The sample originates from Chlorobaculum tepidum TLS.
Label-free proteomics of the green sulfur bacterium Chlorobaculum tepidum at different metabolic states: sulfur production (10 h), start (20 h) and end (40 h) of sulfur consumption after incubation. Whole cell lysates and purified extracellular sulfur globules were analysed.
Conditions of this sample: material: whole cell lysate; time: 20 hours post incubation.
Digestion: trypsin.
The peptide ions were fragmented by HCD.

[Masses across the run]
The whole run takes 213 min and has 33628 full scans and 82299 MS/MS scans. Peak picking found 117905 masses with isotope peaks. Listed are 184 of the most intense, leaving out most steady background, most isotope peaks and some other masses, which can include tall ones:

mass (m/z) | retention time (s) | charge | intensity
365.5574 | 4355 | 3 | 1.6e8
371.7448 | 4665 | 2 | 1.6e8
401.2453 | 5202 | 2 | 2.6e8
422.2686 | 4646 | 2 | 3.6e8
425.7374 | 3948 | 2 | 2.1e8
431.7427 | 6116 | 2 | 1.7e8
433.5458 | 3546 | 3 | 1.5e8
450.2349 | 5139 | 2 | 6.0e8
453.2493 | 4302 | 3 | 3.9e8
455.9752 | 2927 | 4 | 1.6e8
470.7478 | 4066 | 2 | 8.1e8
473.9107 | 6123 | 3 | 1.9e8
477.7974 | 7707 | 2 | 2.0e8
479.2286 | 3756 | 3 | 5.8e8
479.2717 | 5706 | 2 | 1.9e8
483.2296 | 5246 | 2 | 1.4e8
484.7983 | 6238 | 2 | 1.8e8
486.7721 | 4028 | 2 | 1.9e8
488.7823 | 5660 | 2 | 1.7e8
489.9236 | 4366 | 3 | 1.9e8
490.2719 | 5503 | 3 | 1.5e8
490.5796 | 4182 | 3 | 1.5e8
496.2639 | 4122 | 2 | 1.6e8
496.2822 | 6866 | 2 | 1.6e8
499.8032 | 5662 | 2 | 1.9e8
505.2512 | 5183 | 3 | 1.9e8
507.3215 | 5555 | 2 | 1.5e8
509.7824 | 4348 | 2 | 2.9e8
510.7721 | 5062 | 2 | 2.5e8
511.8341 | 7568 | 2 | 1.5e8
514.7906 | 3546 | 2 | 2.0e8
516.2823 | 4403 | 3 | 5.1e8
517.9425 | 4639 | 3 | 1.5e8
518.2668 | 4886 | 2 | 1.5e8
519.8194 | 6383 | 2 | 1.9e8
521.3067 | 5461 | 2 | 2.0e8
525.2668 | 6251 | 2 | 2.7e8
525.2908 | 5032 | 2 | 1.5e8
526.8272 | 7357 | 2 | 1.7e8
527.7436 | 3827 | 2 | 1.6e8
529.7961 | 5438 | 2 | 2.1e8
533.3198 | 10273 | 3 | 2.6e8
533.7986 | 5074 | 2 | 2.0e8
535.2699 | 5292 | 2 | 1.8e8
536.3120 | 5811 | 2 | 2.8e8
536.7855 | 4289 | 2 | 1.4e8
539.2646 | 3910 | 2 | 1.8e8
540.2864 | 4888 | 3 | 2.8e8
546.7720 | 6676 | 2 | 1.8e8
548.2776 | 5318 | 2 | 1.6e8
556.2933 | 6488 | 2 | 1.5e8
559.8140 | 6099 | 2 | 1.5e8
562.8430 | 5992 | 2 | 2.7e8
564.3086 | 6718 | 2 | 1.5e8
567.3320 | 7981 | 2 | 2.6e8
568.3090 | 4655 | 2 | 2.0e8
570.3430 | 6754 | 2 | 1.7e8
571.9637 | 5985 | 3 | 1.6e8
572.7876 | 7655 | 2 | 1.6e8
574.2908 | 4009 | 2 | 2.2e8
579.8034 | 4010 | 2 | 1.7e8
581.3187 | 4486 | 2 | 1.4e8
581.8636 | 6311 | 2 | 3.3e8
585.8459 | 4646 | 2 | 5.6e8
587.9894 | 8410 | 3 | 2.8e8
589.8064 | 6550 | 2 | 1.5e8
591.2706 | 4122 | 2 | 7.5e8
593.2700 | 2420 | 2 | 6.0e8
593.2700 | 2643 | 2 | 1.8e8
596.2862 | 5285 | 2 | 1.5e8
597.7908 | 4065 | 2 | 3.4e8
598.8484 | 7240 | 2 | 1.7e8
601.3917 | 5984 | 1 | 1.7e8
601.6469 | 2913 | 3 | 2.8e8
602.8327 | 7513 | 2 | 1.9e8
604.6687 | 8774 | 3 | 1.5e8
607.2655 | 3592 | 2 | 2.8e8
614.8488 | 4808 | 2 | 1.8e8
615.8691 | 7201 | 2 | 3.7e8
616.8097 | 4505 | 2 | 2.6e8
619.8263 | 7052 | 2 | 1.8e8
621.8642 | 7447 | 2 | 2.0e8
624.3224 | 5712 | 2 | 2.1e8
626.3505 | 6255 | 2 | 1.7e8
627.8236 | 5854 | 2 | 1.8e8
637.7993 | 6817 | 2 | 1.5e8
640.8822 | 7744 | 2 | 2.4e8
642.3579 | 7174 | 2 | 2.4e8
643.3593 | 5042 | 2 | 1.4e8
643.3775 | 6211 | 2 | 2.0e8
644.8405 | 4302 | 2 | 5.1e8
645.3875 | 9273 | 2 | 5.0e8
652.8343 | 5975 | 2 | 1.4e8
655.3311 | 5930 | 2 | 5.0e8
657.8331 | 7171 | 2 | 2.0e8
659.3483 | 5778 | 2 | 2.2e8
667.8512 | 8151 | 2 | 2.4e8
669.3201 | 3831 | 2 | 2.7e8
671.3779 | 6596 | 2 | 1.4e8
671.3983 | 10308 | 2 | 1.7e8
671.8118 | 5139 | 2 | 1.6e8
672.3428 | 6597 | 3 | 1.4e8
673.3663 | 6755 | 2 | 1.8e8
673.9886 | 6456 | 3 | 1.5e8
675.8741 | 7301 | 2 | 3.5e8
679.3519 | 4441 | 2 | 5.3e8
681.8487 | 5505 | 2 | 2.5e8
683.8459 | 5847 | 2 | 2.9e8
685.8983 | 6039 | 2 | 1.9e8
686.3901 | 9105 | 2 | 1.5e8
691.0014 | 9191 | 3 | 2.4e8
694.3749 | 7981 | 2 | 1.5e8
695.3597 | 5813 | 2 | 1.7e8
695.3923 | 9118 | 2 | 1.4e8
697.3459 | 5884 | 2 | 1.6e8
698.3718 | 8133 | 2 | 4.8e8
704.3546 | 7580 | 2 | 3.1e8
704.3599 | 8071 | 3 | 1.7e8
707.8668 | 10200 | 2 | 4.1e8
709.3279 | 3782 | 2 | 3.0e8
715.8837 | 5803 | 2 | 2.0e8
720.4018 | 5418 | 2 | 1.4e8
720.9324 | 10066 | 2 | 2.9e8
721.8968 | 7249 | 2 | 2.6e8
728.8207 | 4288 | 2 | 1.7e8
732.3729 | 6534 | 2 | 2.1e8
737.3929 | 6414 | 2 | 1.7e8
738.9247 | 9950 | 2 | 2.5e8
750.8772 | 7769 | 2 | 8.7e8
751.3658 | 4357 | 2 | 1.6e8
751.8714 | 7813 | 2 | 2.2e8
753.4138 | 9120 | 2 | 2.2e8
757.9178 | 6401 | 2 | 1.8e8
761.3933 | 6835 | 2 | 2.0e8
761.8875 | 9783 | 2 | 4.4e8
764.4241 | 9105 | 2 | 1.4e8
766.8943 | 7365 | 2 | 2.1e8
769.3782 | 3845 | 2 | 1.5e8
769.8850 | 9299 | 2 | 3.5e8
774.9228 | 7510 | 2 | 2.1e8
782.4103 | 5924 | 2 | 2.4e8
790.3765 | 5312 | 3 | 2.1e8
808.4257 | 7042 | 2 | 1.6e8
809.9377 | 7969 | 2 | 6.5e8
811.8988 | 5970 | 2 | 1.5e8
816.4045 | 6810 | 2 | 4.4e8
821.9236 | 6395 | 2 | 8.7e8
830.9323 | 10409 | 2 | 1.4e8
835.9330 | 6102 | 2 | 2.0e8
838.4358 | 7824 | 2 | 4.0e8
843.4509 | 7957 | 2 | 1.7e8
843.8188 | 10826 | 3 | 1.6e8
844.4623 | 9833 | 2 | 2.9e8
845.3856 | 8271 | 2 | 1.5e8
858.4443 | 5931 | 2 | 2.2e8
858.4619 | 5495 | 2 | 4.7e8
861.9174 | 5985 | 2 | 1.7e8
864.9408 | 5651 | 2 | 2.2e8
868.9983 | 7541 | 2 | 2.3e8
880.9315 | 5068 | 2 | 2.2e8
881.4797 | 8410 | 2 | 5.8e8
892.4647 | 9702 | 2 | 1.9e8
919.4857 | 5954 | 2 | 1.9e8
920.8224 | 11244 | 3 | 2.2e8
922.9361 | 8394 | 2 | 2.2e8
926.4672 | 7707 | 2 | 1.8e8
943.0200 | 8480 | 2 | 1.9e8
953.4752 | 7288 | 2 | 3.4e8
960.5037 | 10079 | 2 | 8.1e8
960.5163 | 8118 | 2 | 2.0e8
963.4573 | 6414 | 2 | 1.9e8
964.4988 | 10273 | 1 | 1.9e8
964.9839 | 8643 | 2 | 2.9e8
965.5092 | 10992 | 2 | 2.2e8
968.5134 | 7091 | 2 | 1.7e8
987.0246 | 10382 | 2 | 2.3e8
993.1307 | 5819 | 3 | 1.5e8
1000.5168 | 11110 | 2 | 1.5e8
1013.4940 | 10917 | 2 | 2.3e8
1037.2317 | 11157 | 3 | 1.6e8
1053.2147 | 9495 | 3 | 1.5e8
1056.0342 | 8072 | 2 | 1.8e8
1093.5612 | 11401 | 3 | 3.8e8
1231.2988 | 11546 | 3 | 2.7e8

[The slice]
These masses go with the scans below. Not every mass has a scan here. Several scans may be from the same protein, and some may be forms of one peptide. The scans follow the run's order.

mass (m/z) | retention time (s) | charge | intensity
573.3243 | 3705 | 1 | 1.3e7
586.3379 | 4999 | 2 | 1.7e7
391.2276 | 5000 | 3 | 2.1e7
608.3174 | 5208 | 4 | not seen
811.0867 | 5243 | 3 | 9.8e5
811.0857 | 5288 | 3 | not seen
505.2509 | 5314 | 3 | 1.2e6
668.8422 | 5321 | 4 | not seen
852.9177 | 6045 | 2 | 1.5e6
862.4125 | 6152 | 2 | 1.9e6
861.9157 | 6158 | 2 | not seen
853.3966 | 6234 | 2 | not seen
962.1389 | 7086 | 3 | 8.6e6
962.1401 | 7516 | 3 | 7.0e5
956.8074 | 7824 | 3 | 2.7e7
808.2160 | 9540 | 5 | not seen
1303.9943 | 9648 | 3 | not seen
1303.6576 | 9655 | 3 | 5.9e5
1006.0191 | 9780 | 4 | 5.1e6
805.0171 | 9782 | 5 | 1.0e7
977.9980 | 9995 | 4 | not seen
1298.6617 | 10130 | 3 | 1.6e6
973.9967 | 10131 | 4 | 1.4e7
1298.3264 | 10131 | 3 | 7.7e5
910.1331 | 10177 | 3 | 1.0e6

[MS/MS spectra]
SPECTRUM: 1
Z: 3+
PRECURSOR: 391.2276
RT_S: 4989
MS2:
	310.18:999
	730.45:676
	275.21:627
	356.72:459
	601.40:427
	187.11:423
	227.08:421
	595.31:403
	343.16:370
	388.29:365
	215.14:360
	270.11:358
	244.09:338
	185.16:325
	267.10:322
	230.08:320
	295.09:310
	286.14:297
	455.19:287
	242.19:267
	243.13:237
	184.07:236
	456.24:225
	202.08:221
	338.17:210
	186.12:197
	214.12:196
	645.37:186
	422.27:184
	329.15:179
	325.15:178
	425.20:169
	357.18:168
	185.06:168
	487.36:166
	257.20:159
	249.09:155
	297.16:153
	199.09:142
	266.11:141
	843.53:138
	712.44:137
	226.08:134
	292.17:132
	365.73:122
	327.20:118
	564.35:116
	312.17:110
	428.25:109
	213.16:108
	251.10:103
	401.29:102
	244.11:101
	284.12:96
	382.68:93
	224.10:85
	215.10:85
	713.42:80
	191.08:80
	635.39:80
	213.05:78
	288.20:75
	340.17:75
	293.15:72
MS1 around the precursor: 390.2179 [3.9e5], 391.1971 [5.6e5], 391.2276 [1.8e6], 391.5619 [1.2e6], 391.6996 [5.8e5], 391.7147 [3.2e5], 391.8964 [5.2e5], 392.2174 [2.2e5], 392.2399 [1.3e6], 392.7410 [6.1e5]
Assigned peaks: y2 +KK 275.21, y3 +I 388.29, y4 +V 487.36, y5 +N 601.40, y6 +E 730.45, y6++ 365.73, y7 +I 843.53, y7++ 422.27, b2 +ND 230.08, b3 +V 329.15, y2-H2O 257.20, y6-H2O 712.44, y6-NH3 713.42, y6-H2O++ 356.72, b2-NH3 213.05, b4-NH3 425.20, a2 202.08, ENV-H2O internal 325.15, NVI internal 327.20, ENV internal 343.16, IEN internal 357.18, VIEN internal 456.24
Proposed peptide: NDVIENVIKK
ID confidence: high
Protein: S-adenosylmethionine synthase (metK, Q8KEG7)

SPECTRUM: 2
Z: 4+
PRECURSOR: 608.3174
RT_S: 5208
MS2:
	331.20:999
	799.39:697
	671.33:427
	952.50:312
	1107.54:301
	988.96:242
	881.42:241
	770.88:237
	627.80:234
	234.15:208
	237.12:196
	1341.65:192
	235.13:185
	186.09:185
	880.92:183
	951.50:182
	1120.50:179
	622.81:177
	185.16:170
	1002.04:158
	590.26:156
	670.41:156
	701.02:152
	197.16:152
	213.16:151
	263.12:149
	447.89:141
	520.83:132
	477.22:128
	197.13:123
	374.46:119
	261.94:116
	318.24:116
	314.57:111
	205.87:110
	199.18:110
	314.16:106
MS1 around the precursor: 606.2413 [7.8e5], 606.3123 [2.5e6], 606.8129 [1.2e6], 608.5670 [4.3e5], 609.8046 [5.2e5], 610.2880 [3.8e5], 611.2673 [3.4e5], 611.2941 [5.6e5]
Assigned peaks: y2 +SK 234.15, y3 +P 331.20, y12 1107.54, y13++ +H 622.81, y14 +P 1341.65, y14++ 671.33, y14+++ 447.89, y17++ +GAA 770.88, y18++ +G 799.39, y19++ +Y 880.92, y21++ +DT 988.96, b6 670.41, IV-CO internal 185.16, GGA internal 186.09, IV internal 213.16, PHGGGA internal 477.22
Proposed peptide: KIIVDTYGGAAPHGGGAFSGKDPSK
ID confidence: fairly high
Protein: S-adenosylmethionine synthase (metK, Q8KEG7)

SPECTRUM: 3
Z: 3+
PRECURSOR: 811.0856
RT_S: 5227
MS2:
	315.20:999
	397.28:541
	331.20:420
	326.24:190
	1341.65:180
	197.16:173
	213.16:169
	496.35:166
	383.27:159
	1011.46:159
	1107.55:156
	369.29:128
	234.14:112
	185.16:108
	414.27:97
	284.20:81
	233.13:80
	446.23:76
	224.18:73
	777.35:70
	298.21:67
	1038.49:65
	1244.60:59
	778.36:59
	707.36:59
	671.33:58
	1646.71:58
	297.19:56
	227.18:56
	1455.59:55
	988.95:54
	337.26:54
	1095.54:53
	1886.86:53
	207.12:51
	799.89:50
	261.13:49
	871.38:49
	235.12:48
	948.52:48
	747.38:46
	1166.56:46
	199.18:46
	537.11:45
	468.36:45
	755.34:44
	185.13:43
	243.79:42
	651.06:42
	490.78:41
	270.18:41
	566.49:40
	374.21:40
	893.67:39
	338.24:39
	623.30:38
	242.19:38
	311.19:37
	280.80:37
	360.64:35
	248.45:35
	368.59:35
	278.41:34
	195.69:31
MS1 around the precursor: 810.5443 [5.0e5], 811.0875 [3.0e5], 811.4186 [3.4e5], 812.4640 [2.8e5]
Assigned peaks: y2 +SK 234.14, y3 +P 331.20, y4 +D 446.23, y12 1107.55, y13 +H 1244.60, y14 +P 1341.65, y14++ 671.33, y22++ 1038.49, b2 +KI 242.19, b2-H2O 224.18, b3-H2O 337.26, b3-NH3 338.24, IIV internal 326.24
Proposed peptide: KIIVDTYGGAAPHGGGAFSGKDPSK at M+1
ID confidence: fairly high
Protein: S-adenosylmethionine synthase (metK, Q8KEG7)

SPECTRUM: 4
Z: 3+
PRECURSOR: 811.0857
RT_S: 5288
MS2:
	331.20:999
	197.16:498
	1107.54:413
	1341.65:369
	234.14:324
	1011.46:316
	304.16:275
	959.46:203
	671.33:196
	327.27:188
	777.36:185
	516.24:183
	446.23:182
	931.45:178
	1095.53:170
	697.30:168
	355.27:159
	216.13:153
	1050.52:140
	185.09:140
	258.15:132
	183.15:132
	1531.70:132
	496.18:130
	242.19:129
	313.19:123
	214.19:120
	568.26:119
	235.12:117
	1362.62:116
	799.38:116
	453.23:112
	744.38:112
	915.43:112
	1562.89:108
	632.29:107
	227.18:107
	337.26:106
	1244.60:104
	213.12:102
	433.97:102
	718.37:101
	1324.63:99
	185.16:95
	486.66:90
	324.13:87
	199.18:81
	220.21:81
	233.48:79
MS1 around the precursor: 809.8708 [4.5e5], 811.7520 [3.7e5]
Assigned peaks: y2 +SK 234.14, y3 +P 331.20, y7 718.37, y11 1050.52, y12 +G 1107.54, y13 +H 1244.60, y14 +P 1341.65, y14++ 671.33, y20++ 931.45, b2 +KI 242.19, b3 +I 355.27, y2-H2O 216.13, y3-H2O 313.19, y14-NH3 1324.63, b3-H2O 337.26, a2 214.19, a3 327.27, PS internal 185.09, II-CO internal 199.18, II internal 227.18, PH internal 235.12
Proposed peptide: KIIVDTYGGAAPHGGGAFSGKDPSK at M+1
ID confidence: high
Protein: S-adenosylmethionine synthase (metK, Q8KEG7)

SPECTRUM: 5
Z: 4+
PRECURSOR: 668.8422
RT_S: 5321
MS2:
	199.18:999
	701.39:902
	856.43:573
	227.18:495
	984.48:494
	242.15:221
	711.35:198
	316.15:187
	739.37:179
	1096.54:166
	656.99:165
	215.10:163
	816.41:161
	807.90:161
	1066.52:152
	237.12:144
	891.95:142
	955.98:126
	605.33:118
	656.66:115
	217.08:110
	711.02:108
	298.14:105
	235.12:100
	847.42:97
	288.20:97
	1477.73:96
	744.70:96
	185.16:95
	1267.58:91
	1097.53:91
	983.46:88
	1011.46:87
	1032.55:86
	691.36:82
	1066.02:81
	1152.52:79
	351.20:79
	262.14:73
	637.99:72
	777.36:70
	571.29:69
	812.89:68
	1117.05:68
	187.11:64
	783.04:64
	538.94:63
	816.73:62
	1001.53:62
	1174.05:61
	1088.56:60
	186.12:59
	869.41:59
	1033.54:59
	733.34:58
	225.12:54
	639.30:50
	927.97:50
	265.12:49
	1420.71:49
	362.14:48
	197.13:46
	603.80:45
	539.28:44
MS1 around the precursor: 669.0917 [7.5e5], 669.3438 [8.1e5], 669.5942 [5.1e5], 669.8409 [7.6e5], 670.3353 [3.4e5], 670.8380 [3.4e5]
Assigned peaks: y6 701.39, y6++ 351.20, y7 +D 816.41, y9 +GK 1001.53, y10 +S 1088.56, y14 1420.71, y15 +G 1477.73, y15++ 739.37, y16++ +H 807.90, y16+++ 538.94, y17++ +P 856.43, y17+++ 571.29, y18++ +A 891.95, y20++ +GA 955.98, y21++ +G 984.48, y21+++ 656.66, y22++ +Y 1066.02, y22+++ 711.02, y23+++ +T 744.70, y24++ +D 1174.05, y24+++ 783.04, b2 +II 227.18, y17-H2O++ 847.42, a2 199.18, GK internal 186.12, VD-CO internal 187.11, VD internal 215.10, DT internal 217.08, PH internal 235.12, TY-CO internal 237.12, TY internal 265.12, VDT-H2O internal 298.14, VDT internal 316.15, y21+++ iso1 656.99, y22+++ iso1 711.35, y22++ iso1 1066.52
Proposed peptide: IIVDTYGGAAPHGGGAFSGKDPSKVDR
ID confidence: high
Protein: S-adenosylmethionine synthase (metK, Q8KEG7)

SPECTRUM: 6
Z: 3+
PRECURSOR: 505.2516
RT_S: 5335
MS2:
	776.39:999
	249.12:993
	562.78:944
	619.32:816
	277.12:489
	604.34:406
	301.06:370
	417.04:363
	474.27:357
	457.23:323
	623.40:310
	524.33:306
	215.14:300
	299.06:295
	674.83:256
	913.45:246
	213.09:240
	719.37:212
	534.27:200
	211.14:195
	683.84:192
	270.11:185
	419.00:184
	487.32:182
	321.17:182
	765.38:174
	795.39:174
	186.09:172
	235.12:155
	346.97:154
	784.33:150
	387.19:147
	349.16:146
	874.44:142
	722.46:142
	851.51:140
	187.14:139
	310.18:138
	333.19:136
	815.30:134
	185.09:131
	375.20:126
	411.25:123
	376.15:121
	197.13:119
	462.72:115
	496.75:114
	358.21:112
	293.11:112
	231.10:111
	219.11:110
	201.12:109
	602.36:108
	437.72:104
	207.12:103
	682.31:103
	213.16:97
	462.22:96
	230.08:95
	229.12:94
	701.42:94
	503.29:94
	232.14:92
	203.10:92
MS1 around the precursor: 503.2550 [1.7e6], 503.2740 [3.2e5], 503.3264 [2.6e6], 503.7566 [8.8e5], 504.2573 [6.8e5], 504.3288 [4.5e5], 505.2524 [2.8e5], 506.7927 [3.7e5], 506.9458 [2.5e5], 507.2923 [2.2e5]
Assigned peaks: y2 +GR 232.14, y3 +T 333.19, y5 +GL 503.29, y6 +T 604.34, y7 +D 719.37, y8 +G 776.39, y9 +H 913.45, y9++ 457.23, y11++ +GP 534.27, y12++ +G 562.78, y13++ +I 619.32, y14++ +E 683.84, b2 +FE 277.12, y10-H2O++ 496.75, y14-H2O++ 674.83, a2 249.12, LT-CO internal 187.14, LT-H2O internal 197.13, PH-CO internal 207.12, LT internal 215.14, PH internal 235.12, GGPH internal 349.16, DTGL internal 387.19
Proposed peptide: FEIGGPHGDTGLTGR
ID confidence: high
Protein: S-adenosylmethionine synthase (metK, Q8KEG7)

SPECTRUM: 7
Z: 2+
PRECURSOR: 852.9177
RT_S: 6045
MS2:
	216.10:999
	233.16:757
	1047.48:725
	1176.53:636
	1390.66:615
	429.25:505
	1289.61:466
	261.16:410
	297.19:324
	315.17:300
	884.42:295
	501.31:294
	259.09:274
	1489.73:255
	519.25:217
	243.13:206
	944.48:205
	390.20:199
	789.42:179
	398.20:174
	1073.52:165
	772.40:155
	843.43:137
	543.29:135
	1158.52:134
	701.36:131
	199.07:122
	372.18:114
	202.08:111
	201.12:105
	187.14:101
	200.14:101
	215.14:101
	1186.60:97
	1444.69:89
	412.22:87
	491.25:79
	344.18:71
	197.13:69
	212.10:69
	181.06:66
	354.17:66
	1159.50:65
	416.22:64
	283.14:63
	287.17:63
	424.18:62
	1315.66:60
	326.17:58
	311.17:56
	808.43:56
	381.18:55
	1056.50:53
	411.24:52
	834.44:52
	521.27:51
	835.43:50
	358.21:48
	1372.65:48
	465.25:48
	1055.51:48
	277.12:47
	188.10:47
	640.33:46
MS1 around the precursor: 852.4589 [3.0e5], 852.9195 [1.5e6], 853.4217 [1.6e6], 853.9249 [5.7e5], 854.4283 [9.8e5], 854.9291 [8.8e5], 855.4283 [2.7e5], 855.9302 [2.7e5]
Assigned peaks: y4 501.31, y8 884.42, y9 +Y 1047.48, y10 +E 1176.53, y11 +L 1289.61, y12 +T 1390.66, y13 +V 1489.73, b2 +SQ 216.10, b3 +V 315.17, b4 +T 416.22, y10-H2O 1158.52, y10-NH3 1159.50, y12-H2O 1372.65, b2-NH3 199.07, b4-H2O 398.20, b6-H2O 640.33, a2 188.10, a3 287.17, TL-CO internal 187.14, TL-H2O internal 197.13, VT internal 201.12, TL internal 215.14, LE internal 243.13, TLE-H2O internal 326.17, TLE internal 344.18
Proposed peptide: SQVTLEYD(-h2o)GNDNVLR
ID confidence: low
Could also be: SQVTLEYDGND(-h2o)NVLR, low; FIEEIETAASANPAKN, very low
Protein: S-adenosylmethionine synthase (metK, Q8KEG7)

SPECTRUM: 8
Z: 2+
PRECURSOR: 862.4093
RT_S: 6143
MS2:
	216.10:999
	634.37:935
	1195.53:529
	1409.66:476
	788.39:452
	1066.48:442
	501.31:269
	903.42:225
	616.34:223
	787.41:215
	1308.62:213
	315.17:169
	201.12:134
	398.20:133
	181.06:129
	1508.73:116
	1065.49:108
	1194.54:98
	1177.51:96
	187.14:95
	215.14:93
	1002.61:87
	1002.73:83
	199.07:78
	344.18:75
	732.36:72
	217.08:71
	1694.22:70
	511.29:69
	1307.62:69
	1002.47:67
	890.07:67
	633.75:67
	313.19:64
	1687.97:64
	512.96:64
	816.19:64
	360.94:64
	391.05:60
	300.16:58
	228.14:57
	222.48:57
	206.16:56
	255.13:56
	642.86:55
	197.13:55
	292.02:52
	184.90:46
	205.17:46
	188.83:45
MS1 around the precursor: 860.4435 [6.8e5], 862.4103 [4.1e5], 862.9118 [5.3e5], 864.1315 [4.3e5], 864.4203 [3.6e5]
Assigned peaks: y4 501.31, y5 +D 616.34, y7 +GN(deam) 788.39, y8 +D 903.42, y9 +Y 1066.48, y10 +E 1195.53, y11 +L 1308.62, y12 +T 1409.66, y13 +V 1508.73, b2 +SQ 216.10, b3 +V 315.17, y10-H2O 1177.51, b2-NH3 199.07, b4-H2O 398.20, b5-H2O 511.29, TL-CO internal 187.14, TL-H2O internal 197.13, VT internal 201.12, TL internal 215.14, QV internal 228.14, TLE internal 344.18
Proposed peptide: SQVTLEYDGN(deam)DNVLR
ID confidence: high
Protein: S-adenosylmethionine synthase (metK, Q8KEG7)

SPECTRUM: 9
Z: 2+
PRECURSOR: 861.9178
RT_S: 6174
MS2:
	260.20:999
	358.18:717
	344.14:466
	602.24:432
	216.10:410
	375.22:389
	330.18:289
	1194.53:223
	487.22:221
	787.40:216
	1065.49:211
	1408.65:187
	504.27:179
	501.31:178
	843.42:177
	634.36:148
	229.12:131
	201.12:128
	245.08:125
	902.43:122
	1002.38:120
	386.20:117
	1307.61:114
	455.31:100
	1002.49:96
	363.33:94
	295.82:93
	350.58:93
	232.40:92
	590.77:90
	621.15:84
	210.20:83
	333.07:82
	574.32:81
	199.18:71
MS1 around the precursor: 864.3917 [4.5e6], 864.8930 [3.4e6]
Against scan 8, this peptide measures about 0.98 Da lighter. Shared peaks include scan 8's b2 and y4. Moved by the same mass: that scan's y7 to 787.40, y8 to 902.43, y9 to 1065.49, y10 to 1194.53, y11 to 1307.61.
Assigned peaks: y4 501.31, y7 +GND 787.40, y8 +D 902.43, y9 +Y 1065.49, y10 +E 1194.53, y11 +L 1307.61, y12 +T 1408.65, b2 +SQ 216.10
Proposed peptide: SQVTLEYDGNDNVLR
ID confidence: high
Protein: S-adenosylmethionine synthase (metK, Q8KEG7)

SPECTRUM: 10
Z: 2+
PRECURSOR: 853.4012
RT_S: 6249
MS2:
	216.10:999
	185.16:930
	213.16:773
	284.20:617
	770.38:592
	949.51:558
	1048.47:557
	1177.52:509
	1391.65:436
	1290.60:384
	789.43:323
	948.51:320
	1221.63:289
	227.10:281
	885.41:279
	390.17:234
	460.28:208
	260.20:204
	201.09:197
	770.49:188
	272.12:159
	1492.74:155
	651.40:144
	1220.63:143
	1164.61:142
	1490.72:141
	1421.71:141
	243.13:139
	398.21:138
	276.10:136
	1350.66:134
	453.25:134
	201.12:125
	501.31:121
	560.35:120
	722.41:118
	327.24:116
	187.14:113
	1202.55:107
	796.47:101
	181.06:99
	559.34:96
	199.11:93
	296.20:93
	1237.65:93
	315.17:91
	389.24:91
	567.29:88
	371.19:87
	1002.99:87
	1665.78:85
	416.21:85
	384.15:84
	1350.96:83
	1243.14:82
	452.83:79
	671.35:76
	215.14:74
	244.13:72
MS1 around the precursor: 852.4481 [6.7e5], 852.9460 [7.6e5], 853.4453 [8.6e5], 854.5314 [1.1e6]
Compared with scan 9, the neutral mass is about 17.03 Da lighter. The peaks in common include scan 9's b2 and y4. Moved by the same mass: scan 9's y7 to 770.38, y8 to 885.41, y9 to 1048.47, y10 to 1177.52, y11 to 1290.60.
Assigned peaks: y4 501.31, y7 +GN(-nh3)D 770.38, y8 +D 885.41, y9 +Y 1048.47, y10 +E 1177.52, y11 +L 1290.60, y12 +T 1391.65, y13 +V 1490.72, b2 +SQ 216.10, b3 +V 315.17, b4 +T 416.21, b4-H2O 398.21
Proposed peptide: SQVTLEYDGN(-nh3)DNVLR
ID confidence: medium
Protein: S-adenosylmethionine synthase (metK, Q8KEG7), if the peptide is right

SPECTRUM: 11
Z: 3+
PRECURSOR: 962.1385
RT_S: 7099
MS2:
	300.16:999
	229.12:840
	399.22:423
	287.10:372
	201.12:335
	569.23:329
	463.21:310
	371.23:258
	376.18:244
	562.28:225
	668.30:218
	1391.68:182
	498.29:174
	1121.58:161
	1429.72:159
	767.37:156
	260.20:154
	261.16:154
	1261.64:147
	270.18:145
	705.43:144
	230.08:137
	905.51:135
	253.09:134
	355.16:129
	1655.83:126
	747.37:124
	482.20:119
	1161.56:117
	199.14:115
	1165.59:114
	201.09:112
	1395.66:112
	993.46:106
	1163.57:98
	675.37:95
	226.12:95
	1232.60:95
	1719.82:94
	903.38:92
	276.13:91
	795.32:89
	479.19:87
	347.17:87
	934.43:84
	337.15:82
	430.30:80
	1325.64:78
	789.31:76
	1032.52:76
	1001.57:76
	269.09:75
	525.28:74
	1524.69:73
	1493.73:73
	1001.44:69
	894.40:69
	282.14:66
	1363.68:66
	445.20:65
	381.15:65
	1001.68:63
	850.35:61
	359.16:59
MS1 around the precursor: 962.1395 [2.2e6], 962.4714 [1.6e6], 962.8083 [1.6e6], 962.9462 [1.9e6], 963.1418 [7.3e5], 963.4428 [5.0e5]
Assigned peaks: y2 +IK 260.20, y4 +AV 430.30, y6 +FQ 705.43, y8 +AE 905.51, y10 +SE 1121.58, y12 +GM(ox) 1325.64, y14 +PA 1493.73, y14++ 747.37, y16 +PE 1719.82, b2 +VE 229.12, b3 +A 300.16, b4 +V 399.22, b5 +V 498.29, b11 1165.59, b13 +PE 1391.68, y12-CH4SO 1261.64, y16-CH4SO 1655.83, b3-H2O 282.14, a2 201.12, a4 371.23, a13 1363.68, VV internal 199.14, EA internal 201.09, PAG internal 226.12, HD internal 253.09, AVV internal 270.18, FQ internal 276.13, FQA internal 347.17, EPAG internal 355.16, QHD internal 381.15, HDPE internal 479.19, TQHD internal 482.20
Proposed peptide: VEAVVVSTQHDPEPAGM(ox)SEAEFQAVIK
ID confidence: fairly high
Protein: S-adenosylmethionine synthase (metK, Q8KEG7)

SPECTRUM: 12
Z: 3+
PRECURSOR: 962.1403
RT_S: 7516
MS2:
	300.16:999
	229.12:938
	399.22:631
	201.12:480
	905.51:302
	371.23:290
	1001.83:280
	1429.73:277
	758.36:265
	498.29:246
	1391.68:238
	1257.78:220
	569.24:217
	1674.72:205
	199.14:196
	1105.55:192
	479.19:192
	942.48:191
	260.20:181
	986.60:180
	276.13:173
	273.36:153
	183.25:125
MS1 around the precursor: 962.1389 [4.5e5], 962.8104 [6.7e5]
Same precursor as scan 11, but 7 min later. Shared peaks include that scan's b2, b3, b4, b5, b13, y2 and y8.
Assigned peaks: y2 +IK 260.20, y8 905.51, b2 +VE 229.12, b3 +A 300.16, b4 +V 399.22, b5 +V 498.29, b13 1391.68, y14-CH4SO 1429.73, a2 201.12, a4 371.23, VV internal 199.14, FQ internal 276.13, HDPE internal 479.19
Proposed peptide: VEAVVVSTQHDPEPAGM(ox)SEAEFQAVIK
ID confidence: fairly high
Protein: S-adenosylmethionine synthase (metK, Q8KEG7)

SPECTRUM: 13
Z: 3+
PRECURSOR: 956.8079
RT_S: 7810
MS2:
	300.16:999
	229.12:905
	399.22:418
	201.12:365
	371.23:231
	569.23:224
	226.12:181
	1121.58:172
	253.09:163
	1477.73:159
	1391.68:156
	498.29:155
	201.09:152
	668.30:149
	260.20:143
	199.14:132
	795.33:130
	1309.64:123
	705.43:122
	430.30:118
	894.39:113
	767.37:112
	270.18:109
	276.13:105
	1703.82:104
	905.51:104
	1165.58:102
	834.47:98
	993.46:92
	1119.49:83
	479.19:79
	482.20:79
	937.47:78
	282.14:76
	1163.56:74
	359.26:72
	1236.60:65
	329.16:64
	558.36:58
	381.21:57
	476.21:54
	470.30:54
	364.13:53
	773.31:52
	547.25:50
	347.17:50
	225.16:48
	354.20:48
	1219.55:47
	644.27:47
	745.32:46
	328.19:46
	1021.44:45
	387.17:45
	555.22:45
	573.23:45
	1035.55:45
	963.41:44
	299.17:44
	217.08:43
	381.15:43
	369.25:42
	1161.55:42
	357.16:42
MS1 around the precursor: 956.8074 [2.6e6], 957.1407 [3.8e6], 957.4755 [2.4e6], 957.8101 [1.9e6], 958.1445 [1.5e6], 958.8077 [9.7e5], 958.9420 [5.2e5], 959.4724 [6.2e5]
Against scan 11, this peptide measures about 15.99 Da lighter. The peaks in common include scan 11's b5, b11, b13, y2, y4, y6, y8 and y10. Shifted by that mass: that scan's y12 to 1309.64, y14 to 1477.73, y16 to 1703.82.
Assigned peaks: y2 +IK 260.20, y3 +V 359.26, y4 +A 430.30, y5 +Q 558.36, y6 +F 705.43, y7 +E 834.47, y8 +A 905.51, y10 +SE 1121.58, y12 +GM 1309.64, y14 +PA 1477.73, y16 +PE 1703.82, b2 +VE 229.12, b3 +A 300.16, b4 +V 399.22, b5 +V 498.29, b11 1165.58, b13 +PE 1391.68, b3-H2O 282.14, b4-H2O 381.21, a2 201.12, a4 371.23, a5 470.30, VV internal 199.14, EA internal 201.09, SE internal 217.08, PAG internal 226.12, HD internal 253.09, AVV internal 270.18, FQ internal 276.13, QAV internal 299.17, FQA internal 347.17, PAGM internal 357.16, AVVV internal 369.25, QHD internal 381.15, AEFQ internal 476.21, HDPE internal 479.19, TQHD internal 482.20, PAGMSE internal 573.23
Proposed peptide: VEAVVVSTQHDPEPAGMSEAEFQAVIK
ID confidence: high
Protein: S-adenosylmethionine synthase (metK, Q8KEG7)

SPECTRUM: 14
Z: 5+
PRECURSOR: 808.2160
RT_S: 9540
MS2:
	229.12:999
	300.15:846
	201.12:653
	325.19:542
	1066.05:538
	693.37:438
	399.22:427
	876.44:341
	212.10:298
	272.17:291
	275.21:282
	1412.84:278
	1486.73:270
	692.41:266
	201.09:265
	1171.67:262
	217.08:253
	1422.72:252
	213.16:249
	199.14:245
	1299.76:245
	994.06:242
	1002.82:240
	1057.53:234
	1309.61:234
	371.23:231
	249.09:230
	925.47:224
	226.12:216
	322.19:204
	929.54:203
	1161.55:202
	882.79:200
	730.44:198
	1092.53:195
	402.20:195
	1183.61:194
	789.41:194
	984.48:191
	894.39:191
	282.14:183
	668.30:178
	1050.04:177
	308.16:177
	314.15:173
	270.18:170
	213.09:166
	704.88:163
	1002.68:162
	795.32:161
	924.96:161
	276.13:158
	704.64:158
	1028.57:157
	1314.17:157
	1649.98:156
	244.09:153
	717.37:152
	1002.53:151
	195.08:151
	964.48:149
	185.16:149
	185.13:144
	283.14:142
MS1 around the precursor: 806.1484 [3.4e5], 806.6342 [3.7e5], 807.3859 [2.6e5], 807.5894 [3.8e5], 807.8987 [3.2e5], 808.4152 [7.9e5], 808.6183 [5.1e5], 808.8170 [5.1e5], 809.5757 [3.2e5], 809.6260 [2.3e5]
Relative to scan 12, the neutral mass is about 1152.64 Da heavier. Shared peaks include that scan's b2, b3 and b4. Shifted by that mass: that scan's y2 to 1412.84 (y12 here).
Assigned peaks: y2 +KK 275.21, y6 730.44, y10 1171.67, y11 +K 1299.76, y12 +I 1412.84, y16++ 929.54, y17++ +E 994.06, y24+++ 882.79, b2 +VE 229.12, b3 +A 300.15, b4 +V 399.22, b3-H2O 282.14, a2 201.12, a4 371.23, PAG internal 226.12, AVV internal 270.18
Proposed peptide: VEAVVVSTQHDPEPAGM(ox)SEAEFQAVIKNDVIENVIKK
ID confidence: fairly high
Protein: S-adenosylmethionine synthase (metK, Q8KEG7)

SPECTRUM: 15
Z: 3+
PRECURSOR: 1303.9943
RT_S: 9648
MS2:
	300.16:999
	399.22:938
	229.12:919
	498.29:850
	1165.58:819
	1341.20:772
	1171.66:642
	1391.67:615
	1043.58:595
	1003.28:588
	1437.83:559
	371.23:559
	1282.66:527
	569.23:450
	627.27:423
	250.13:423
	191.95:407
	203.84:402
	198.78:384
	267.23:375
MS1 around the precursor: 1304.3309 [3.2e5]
Assigned peaks: y9 1043.58, y10 +K 1171.66, b2 +VE 229.12, b3 +A 300.16, b4 +V 399.22, b5 +V 498.29, b11 1165.58, b13 +PE 1391.67, y13-NH3 1437.83, a4 371.23
Proposed peptide: VEAVVVSTQHDPEPAGM(ox)SEAEFQAVIKNDVIENVIK at M+1
ID confidence: low
Protein: S-adenosylmethionine synthase (metK, Q8KEG7), if the peptide is right

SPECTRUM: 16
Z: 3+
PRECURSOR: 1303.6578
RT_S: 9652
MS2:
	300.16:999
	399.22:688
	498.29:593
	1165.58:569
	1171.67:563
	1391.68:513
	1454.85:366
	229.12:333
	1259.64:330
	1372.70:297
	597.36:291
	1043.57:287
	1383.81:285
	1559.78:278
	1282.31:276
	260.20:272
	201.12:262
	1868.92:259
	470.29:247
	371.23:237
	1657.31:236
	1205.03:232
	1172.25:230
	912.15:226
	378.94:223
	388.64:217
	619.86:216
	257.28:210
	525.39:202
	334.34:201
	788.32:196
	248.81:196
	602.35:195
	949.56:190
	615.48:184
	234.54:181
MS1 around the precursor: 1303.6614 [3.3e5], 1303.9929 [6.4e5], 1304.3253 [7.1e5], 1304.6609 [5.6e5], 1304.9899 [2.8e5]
Against scan 14, the neutral mass is about 128.09 Da lighter. Recurring here: scan 14's b2, b3 and b4. Moved by the same mass: scan 14's y6 to 602.35 (y5 here), y10 to 1043.57 (y9 here), y11 to 1171.67 (y10 here).
Assigned peaks: y2 +IK 260.20, y5 +ENV 602.35, y9 1043.57, y10 +K 1171.67, y12 +VI 1383.81, y13 +A 1454.85, y23++ 1259.64, y25++ +PE 1372.70, b2 +VE 229.12, b3 +A 300.16, b4 +V 399.22, b5 +V 498.29, b6 +V 597.36, b11 1165.58, b13 +PE 1391.68, b15 +PA 1559.78, a2 201.12, a4 371.23, a5 470.29
Proposed peptide: VEAVVVSTQHDPEPAGM(ox)SEAEFQAVIKNDVIENVIK
ID confidence: fairly high
Protein: S-adenosylmethionine synthase (metK, Q8KEG7)

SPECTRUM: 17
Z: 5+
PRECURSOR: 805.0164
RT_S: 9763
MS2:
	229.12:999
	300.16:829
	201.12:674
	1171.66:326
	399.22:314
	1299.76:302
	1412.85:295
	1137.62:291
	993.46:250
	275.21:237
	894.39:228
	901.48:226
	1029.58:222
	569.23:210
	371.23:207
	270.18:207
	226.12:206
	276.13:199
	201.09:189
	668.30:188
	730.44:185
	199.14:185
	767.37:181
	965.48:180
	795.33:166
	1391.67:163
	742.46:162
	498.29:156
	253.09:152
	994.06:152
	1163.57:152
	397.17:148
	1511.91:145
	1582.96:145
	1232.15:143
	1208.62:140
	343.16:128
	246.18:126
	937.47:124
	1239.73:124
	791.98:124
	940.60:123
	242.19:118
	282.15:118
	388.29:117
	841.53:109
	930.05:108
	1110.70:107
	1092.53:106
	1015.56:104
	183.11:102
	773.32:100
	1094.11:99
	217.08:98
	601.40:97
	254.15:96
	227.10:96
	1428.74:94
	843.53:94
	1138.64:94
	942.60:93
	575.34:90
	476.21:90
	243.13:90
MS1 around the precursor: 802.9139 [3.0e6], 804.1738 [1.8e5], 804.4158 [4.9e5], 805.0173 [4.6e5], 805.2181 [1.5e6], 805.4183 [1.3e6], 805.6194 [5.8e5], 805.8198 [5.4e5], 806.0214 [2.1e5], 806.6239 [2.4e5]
Relative to scan 14, the neutral mass is about 16.00 Da lighter. Recurring here: scan 14's b3, b4, y2, y6, y10, y11, y12 and y17++.
Assigned peaks: y2 +KK 275.21, y3 +I 388.29, y5 +NV 601.40, y6 +E 730.44, y7 +I 843.53, y8 +V 942.60, y10 +ND 1171.66, y11 +K 1299.76, y12 +I 1412.85, y13 +V 1511.91, y14 +A 1582.96, y14++ 791.98, y17++ +EFQ 994.06, y18++ +A 1029.58, y19++ +E 1094.11, y20++ +S 1137.62, y26++ 1428.74, b2 +VE 229.12, b3 +A 300.16, b4 +V 399.22, b5 +V 498.29, b13 1391.67, b3-H2O 282.15, a2 201.12, a4 371.23, VV internal 199.14, EA internal 201.09, SE internal 217.08, PAG internal 226.12, PE internal 227.10, IK internal 242.19, IE internal 243.13, HD internal 253.09, AVV internal 270.18, FQ internal 276.13, ENV internal 343.16, AEFQ internal 476.21
Proposed peptide: VEAVVVSTQHDPEPAGMSEAEFQAVIKNDVIENVIKK
ID confidence: high
Protein: S-adenosylmethionine synthase (metK, Q8KEG7)

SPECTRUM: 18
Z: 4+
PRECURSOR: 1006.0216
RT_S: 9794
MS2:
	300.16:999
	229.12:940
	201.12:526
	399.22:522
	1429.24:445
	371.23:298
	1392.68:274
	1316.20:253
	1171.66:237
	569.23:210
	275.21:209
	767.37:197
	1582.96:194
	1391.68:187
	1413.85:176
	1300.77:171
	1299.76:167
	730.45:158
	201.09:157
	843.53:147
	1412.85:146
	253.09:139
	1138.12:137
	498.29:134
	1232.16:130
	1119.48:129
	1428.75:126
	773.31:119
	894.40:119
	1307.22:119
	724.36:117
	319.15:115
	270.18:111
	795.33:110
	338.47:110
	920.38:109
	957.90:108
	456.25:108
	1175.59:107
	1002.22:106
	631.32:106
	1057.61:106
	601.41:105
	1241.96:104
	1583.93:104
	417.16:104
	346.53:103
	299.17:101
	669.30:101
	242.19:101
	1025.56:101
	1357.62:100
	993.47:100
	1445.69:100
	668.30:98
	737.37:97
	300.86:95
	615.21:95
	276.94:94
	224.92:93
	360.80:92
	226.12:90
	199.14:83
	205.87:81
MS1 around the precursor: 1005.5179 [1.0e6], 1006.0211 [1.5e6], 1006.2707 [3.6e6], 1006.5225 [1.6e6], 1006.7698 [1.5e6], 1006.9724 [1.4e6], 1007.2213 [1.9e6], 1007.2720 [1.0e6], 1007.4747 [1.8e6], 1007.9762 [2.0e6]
The same neutral mass as scan 17, in a different charge state. Recurring here: scan 17's y5, y6, y7, y10, y11, y12, y14 and y26++.
Assigned peaks: y2 +KK 275.21, y5 +NVI 601.41, y6 +E 730.45, y7 +I 843.53, y10 +NDV 1171.66, y11 +K 1299.76, y12 +I 1412.85, y14 +AV 1582.96, y26++ 1428.75, b2 +VE 229.12, b3 +A 300.16, b4 +V 399.22, b5 +V 498.29, b13 1391.68, a2 201.12, a4 371.23, VV internal 199.14, EA internal 201.09, PAG internal 226.12, IK internal 242.19, HD internal 253.09, AVV internal 270.18, QAV internal 299.17, SEAE internal 417.16, VIEN internal 456.25, y11 iso1 1300.77, b13 iso1 1392.68, y12 iso1 1413.85
Proposed peptide: VEAVVVSTQHDPEPAGMSEAEFQAVIKNDVIENVIKK
ID confidence: fairly high
Protein: S-adenosylmethionine synthase (metK, Q8KEG7)

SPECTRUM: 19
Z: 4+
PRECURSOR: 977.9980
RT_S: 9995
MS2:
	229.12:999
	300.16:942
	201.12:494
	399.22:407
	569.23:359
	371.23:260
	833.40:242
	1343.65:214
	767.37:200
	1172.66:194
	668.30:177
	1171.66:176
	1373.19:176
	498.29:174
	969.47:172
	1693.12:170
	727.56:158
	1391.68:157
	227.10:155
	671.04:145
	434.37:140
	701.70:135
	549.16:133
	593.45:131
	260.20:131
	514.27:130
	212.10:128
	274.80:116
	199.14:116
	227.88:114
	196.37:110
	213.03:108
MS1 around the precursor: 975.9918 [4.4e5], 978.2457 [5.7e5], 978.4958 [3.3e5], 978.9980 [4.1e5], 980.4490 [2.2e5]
Same neutral mass as scan 16, at another charge, but 6 min later. Shared peaks include scan 16's b2, b3, b4, b5, b13, y2 and y10.
Assigned peaks: y2 +IK 260.20, y10 1171.66, b2 +VE 229.12, b3 +A 300.16, b4 +V 399.22, b5 +V 498.29, b13 1391.68, a2 201.12, a4 371.23, VV internal 199.14, PE internal 227.10, y10 iso1 1172.66
Proposed peptide: VEAVVVSTQHDPEPAGM(ox)SEAEFQAVIKNDVIENVIK
ID confidence: low
Protein: S-adenosylmethionine synthase (metK, Q8KEG7), if the peptide is right

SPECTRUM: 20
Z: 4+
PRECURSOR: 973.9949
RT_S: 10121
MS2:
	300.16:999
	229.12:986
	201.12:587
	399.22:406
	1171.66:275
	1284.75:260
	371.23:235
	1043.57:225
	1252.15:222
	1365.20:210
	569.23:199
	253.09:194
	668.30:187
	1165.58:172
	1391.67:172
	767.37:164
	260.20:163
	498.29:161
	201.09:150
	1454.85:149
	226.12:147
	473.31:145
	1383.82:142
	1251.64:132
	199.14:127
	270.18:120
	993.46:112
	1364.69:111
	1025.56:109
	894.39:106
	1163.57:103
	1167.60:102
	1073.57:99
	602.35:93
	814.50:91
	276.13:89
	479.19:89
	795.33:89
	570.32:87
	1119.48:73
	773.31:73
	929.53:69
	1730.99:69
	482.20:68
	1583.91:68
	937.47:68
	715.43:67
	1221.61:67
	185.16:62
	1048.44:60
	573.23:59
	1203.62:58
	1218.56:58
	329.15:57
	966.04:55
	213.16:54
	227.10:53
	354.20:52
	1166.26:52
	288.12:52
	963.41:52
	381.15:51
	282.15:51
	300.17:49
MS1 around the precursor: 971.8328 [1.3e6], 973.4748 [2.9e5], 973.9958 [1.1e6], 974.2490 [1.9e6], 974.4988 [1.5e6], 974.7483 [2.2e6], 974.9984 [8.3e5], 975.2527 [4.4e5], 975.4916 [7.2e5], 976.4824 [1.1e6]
Against scan 16, the neutral mass is about 16.00 Da lighter. Shared peaks include scan 16's b11, b13, y2, y5, y9, y10, y12 and y13. Shifted by that mass, divided by the ion's charge: scan 16's y23++ to 1251.64, y25++ to 1364.69.
Assigned peaks: y2 +IK 260.20, y4 +NV 473.31, y5 +E 602.35, y6 +I 715.43, y7 +V 814.50, y8 +D 929.53, y9 +N 1043.57, y10 +K 1171.66, y11 +I 1284.75, y12 +V 1383.82, y13 +A 1454.85, y19++ 1073.57, y21++ +GM 1167.60, y23++ +PA 1251.64, y25++ +PE 1364.69, b2 +VE 229.12, b3 +A 300.16, b4 +V 399.22, b5 +V 498.29, b11 1165.58, b13 +PE 1391.67, y9-H2O 1025.56, b3-H2O 282.15, a2 201.12, a4 371.23, VI-CO internal 185.16, VV internal 199.14, EA internal 201.09, VI internal 213.16, PAG internal 226.12, PE internal 227.10, HD internal 253.09, AVV internal 270.18, FQ internal 276.13, SEA internal 288.12, NDV internal 329.15, QHD internal 381.15, HDPE internal 479.19, TQHD internal 482.20, PAGMSE internal 573.23, y23++ iso1 1252.15, y25++ iso1 1365.20
Proposed peptide: VEAVVVSTQHDPEPAGMSEAEFQAVIKNDVIENVIK
ID confidence: high
Protein: S-adenosylmethionine synthase (metK, Q8KEG7)

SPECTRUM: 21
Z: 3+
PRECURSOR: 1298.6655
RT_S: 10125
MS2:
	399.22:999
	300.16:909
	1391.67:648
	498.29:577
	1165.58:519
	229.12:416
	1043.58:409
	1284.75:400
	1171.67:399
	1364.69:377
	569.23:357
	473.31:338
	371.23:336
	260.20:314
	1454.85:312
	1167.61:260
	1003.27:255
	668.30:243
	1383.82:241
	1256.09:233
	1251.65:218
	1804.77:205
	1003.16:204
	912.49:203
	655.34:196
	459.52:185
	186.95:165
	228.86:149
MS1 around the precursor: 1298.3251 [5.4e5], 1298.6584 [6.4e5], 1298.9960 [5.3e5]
Assigned peaks: y2 +IK 260.20, y4 +NV 473.31, y9 1043.58, y10 +K 1171.67, y11 +I 1284.75, y12 +V 1383.82, y13 +A 1454.85, y21++ 1167.61, y23++ +PA 1251.65, y25++ +PE 1364.69, b2 +VE 229.12, b3 +A 300.16, b4 +V 399.22, b5 +V 498.29, b11 1165.58, b13 +PE 1391.67, a4 371.23
Proposed peptide: VEAVVVSTQHDPEPAGMSEAEFQAVIKNDVIENVIK at M+1
ID confidence: fairly high
Protein: S-adenosylmethionine synthase (metK, Q8KEG7)

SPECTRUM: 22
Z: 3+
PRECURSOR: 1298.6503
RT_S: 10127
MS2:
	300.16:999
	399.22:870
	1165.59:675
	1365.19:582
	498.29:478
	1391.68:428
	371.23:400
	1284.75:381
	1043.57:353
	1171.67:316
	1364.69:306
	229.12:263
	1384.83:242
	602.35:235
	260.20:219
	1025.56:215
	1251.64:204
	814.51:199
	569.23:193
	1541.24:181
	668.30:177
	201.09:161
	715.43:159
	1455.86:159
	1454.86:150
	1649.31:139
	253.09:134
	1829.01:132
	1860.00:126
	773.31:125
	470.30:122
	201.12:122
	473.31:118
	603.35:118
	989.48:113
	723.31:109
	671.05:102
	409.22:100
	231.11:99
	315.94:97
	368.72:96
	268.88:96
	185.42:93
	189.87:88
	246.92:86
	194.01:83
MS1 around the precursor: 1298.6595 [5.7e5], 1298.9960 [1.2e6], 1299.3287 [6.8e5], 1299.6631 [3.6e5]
Compared with scan 20, this peptide measures about 0.98 Da heavier. Recurring here: scan 20's y4, y5, y6, y7, y9, y10, y11 and y13. Moved by the same mass, divided by the ion's charge: that scan's y25++ to 1365.19.
Assigned peaks: y2 +IK 260.20, y4 +NV 473.31, y5 +E 602.35, y6 +I 715.43, y7 +V 814.51, y9 +ND 1043.57, y10 +K 1171.67, y11 +I 1284.75, y13 +AV 1454.86, y16 +EFQ(deam) 1860.00, y25++ 1365.19, y30++ 1649.31, b2 +VE 229.12, b3 +A 300.16, b4 +V 399.22, b5 +V 498.29, b11 1165.59, b13 +PE 1391.68, y9-H2O 1025.56, a2 201.12, a4 371.23, a5 470.30, EA internal 201.09, HD internal 253.09, y13 iso1 1455.86
Proposed peptide: VEAVVVSTQHDPEPAGMSEAEFQ(deam)AVIKNDVIENVIK
ID confidence: medium
Could also be: VEAVVVSTQHDPEPAGMSEAEFQAVIKNDVIENVIK at M+1, very low
Protein: S-adenosylmethionine synthase (metK, Q8KEG7), if the peptide is right

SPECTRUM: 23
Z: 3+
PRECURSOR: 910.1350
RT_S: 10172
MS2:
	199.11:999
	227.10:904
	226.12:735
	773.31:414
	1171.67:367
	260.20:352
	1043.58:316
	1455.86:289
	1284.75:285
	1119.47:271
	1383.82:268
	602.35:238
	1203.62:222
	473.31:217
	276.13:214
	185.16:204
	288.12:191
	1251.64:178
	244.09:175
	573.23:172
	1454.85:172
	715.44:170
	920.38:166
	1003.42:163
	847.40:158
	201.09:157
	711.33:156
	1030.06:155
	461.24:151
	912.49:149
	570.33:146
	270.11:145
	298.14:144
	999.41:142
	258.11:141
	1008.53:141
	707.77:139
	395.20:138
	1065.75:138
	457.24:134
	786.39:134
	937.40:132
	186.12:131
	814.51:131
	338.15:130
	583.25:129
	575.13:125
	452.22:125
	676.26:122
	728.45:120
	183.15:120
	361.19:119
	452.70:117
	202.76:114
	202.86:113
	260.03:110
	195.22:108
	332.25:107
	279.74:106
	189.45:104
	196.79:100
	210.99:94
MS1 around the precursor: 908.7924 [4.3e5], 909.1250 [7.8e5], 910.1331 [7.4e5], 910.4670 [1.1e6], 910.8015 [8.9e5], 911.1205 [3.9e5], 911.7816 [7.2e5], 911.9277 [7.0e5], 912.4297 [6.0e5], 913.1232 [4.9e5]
Compared with scan 20, the neutral mass is about 1164.57 Da lighter. Shared peaks include scan 20's y6, y7, y9, y10, y11, y12, y13 and y23++. Moved by the same mass: that scan's b13 to 227.10 (b2 here).
Assigned peaks: y2 +IK 260.20, y4 +NV 473.31, y5 +E 602.35, y6 +I 715.44, y7 +V 814.51, y9 +ND 1043.58, y10 +K 1171.67, y11 +I 1284.75, y12 +V 1383.82, y13 +A 1454.85, y18++ 1030.06, y23++ 1251.64, b2 +PE 227.10, b4 +PA 395.20, b5 +G 452.22, b6 +M 583.25, b10 999.41, a2 199.11, EA internal 201.09, PAG internal 226.12, EN internal 244.09, SEA-H2O internal 270.11, FQ internal 276.13, SEA internal 288.12, EPA internal 298.14, KNDV internal 457.24, PAGMSE internal 573.23, y13 iso1 1455.86
Proposed peptide: PEPAGMSEAEFQAVIKNDVIENVIK
ID confidence: high
Protein: S-adenosylmethionine synthase (metK, Q8KEG7)

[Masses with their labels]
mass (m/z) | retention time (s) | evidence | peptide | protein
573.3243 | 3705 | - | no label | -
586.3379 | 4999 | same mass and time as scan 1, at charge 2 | NDVIENVIKK | metK
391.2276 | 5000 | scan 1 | NDVIENVIKK | metK
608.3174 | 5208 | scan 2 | KIIVDTYGGAAPHGGGAFSGKDPSK | metK
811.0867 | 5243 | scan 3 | KIIVDTYGGAAPHGGGAFSGKDPSK at M+1 | metK
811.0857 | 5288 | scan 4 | KIIVDTYGGAAPHGGGAFSGKDPSK at M+1 | metK
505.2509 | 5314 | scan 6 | FEIGGPHGDTGLTGR | metK
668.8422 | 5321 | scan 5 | IIVDTYGGAAPHGGGAFSGKDPSKVDR | metK
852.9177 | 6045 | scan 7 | SQVTLEYD(-h2o)GNDNVLR (modification uncertain) | metK
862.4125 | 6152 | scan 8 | SQVTLEYDGN(deam)DNVLR | metK
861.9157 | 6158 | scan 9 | SQVTLEYDGNDNVLR | metK
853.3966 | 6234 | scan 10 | SQVTLEYDGN(-nh3)DNVLR (uncertain) | metK, if the peptide is right
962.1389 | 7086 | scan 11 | VEAVVVSTQHDPEPAGM(ox)SEAEFQAVIK | metK
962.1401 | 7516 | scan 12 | VEAVVVSTQHDPEPAGM(ox)SEAEFQAVIK | metK
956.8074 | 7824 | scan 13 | VEAVVVSTQHDPEPAGMSEAEFQAVIK | metK
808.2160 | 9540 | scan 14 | VEAVVVSTQHDPEPAGM(ox)SEAEFQAVIKNDVIENVIKK | metK
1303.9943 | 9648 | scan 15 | VEAVVVSTQHDPEPAGM(ox)SEAEFQAVIKNDVIENVIK at M+1 (uncertain) | metK, if the peptide is right
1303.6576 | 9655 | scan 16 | VEAVVVSTQHDPEPAGM(ox)SEAEFQAVIKNDVIENVIK | metK
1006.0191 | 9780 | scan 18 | VEAVVVSTQHDPEPAGMSEAEFQAVIKNDVIENVIKK | metK
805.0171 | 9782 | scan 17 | VEAVVVSTQHDPEPAGMSEAEFQAVIKNDVIENVIKK | metK
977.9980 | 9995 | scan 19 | VEAVVVSTQHDPEPAGM(ox)SEAEFQAVIKNDVIENVIK (uncertain) | metK, if the peptide is right
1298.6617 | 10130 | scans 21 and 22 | VEAVVVSTQHDPEPAGMSEAEFQAVIKNDVIENVIK at M+1 | metK
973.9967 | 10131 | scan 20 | VEAVVVSTQHDPEPAGMSEAEFQAVIKNDVIENVIK | metK
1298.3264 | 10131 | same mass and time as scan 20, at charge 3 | VEAVVVSTQHDPEPAGMSEAEFQAVIKNDVIENVIK | metK
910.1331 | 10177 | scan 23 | PEPAGMSEAEFQAVIKNDVIENVIK | metK

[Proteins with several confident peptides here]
- Scans 1, 2, 3, 4, 5, 6, 7, 8, 9, 11, 12, 13, 14, 16, 17, 18, 20, 21 and 23: 9 peptides of S-adenosylmethionine synthase (metK, Q8KEG7). These scans cover residues 175-226 and 247-289 of its 404 residues. Scans 10, 15, 19 and 22 may belong here too.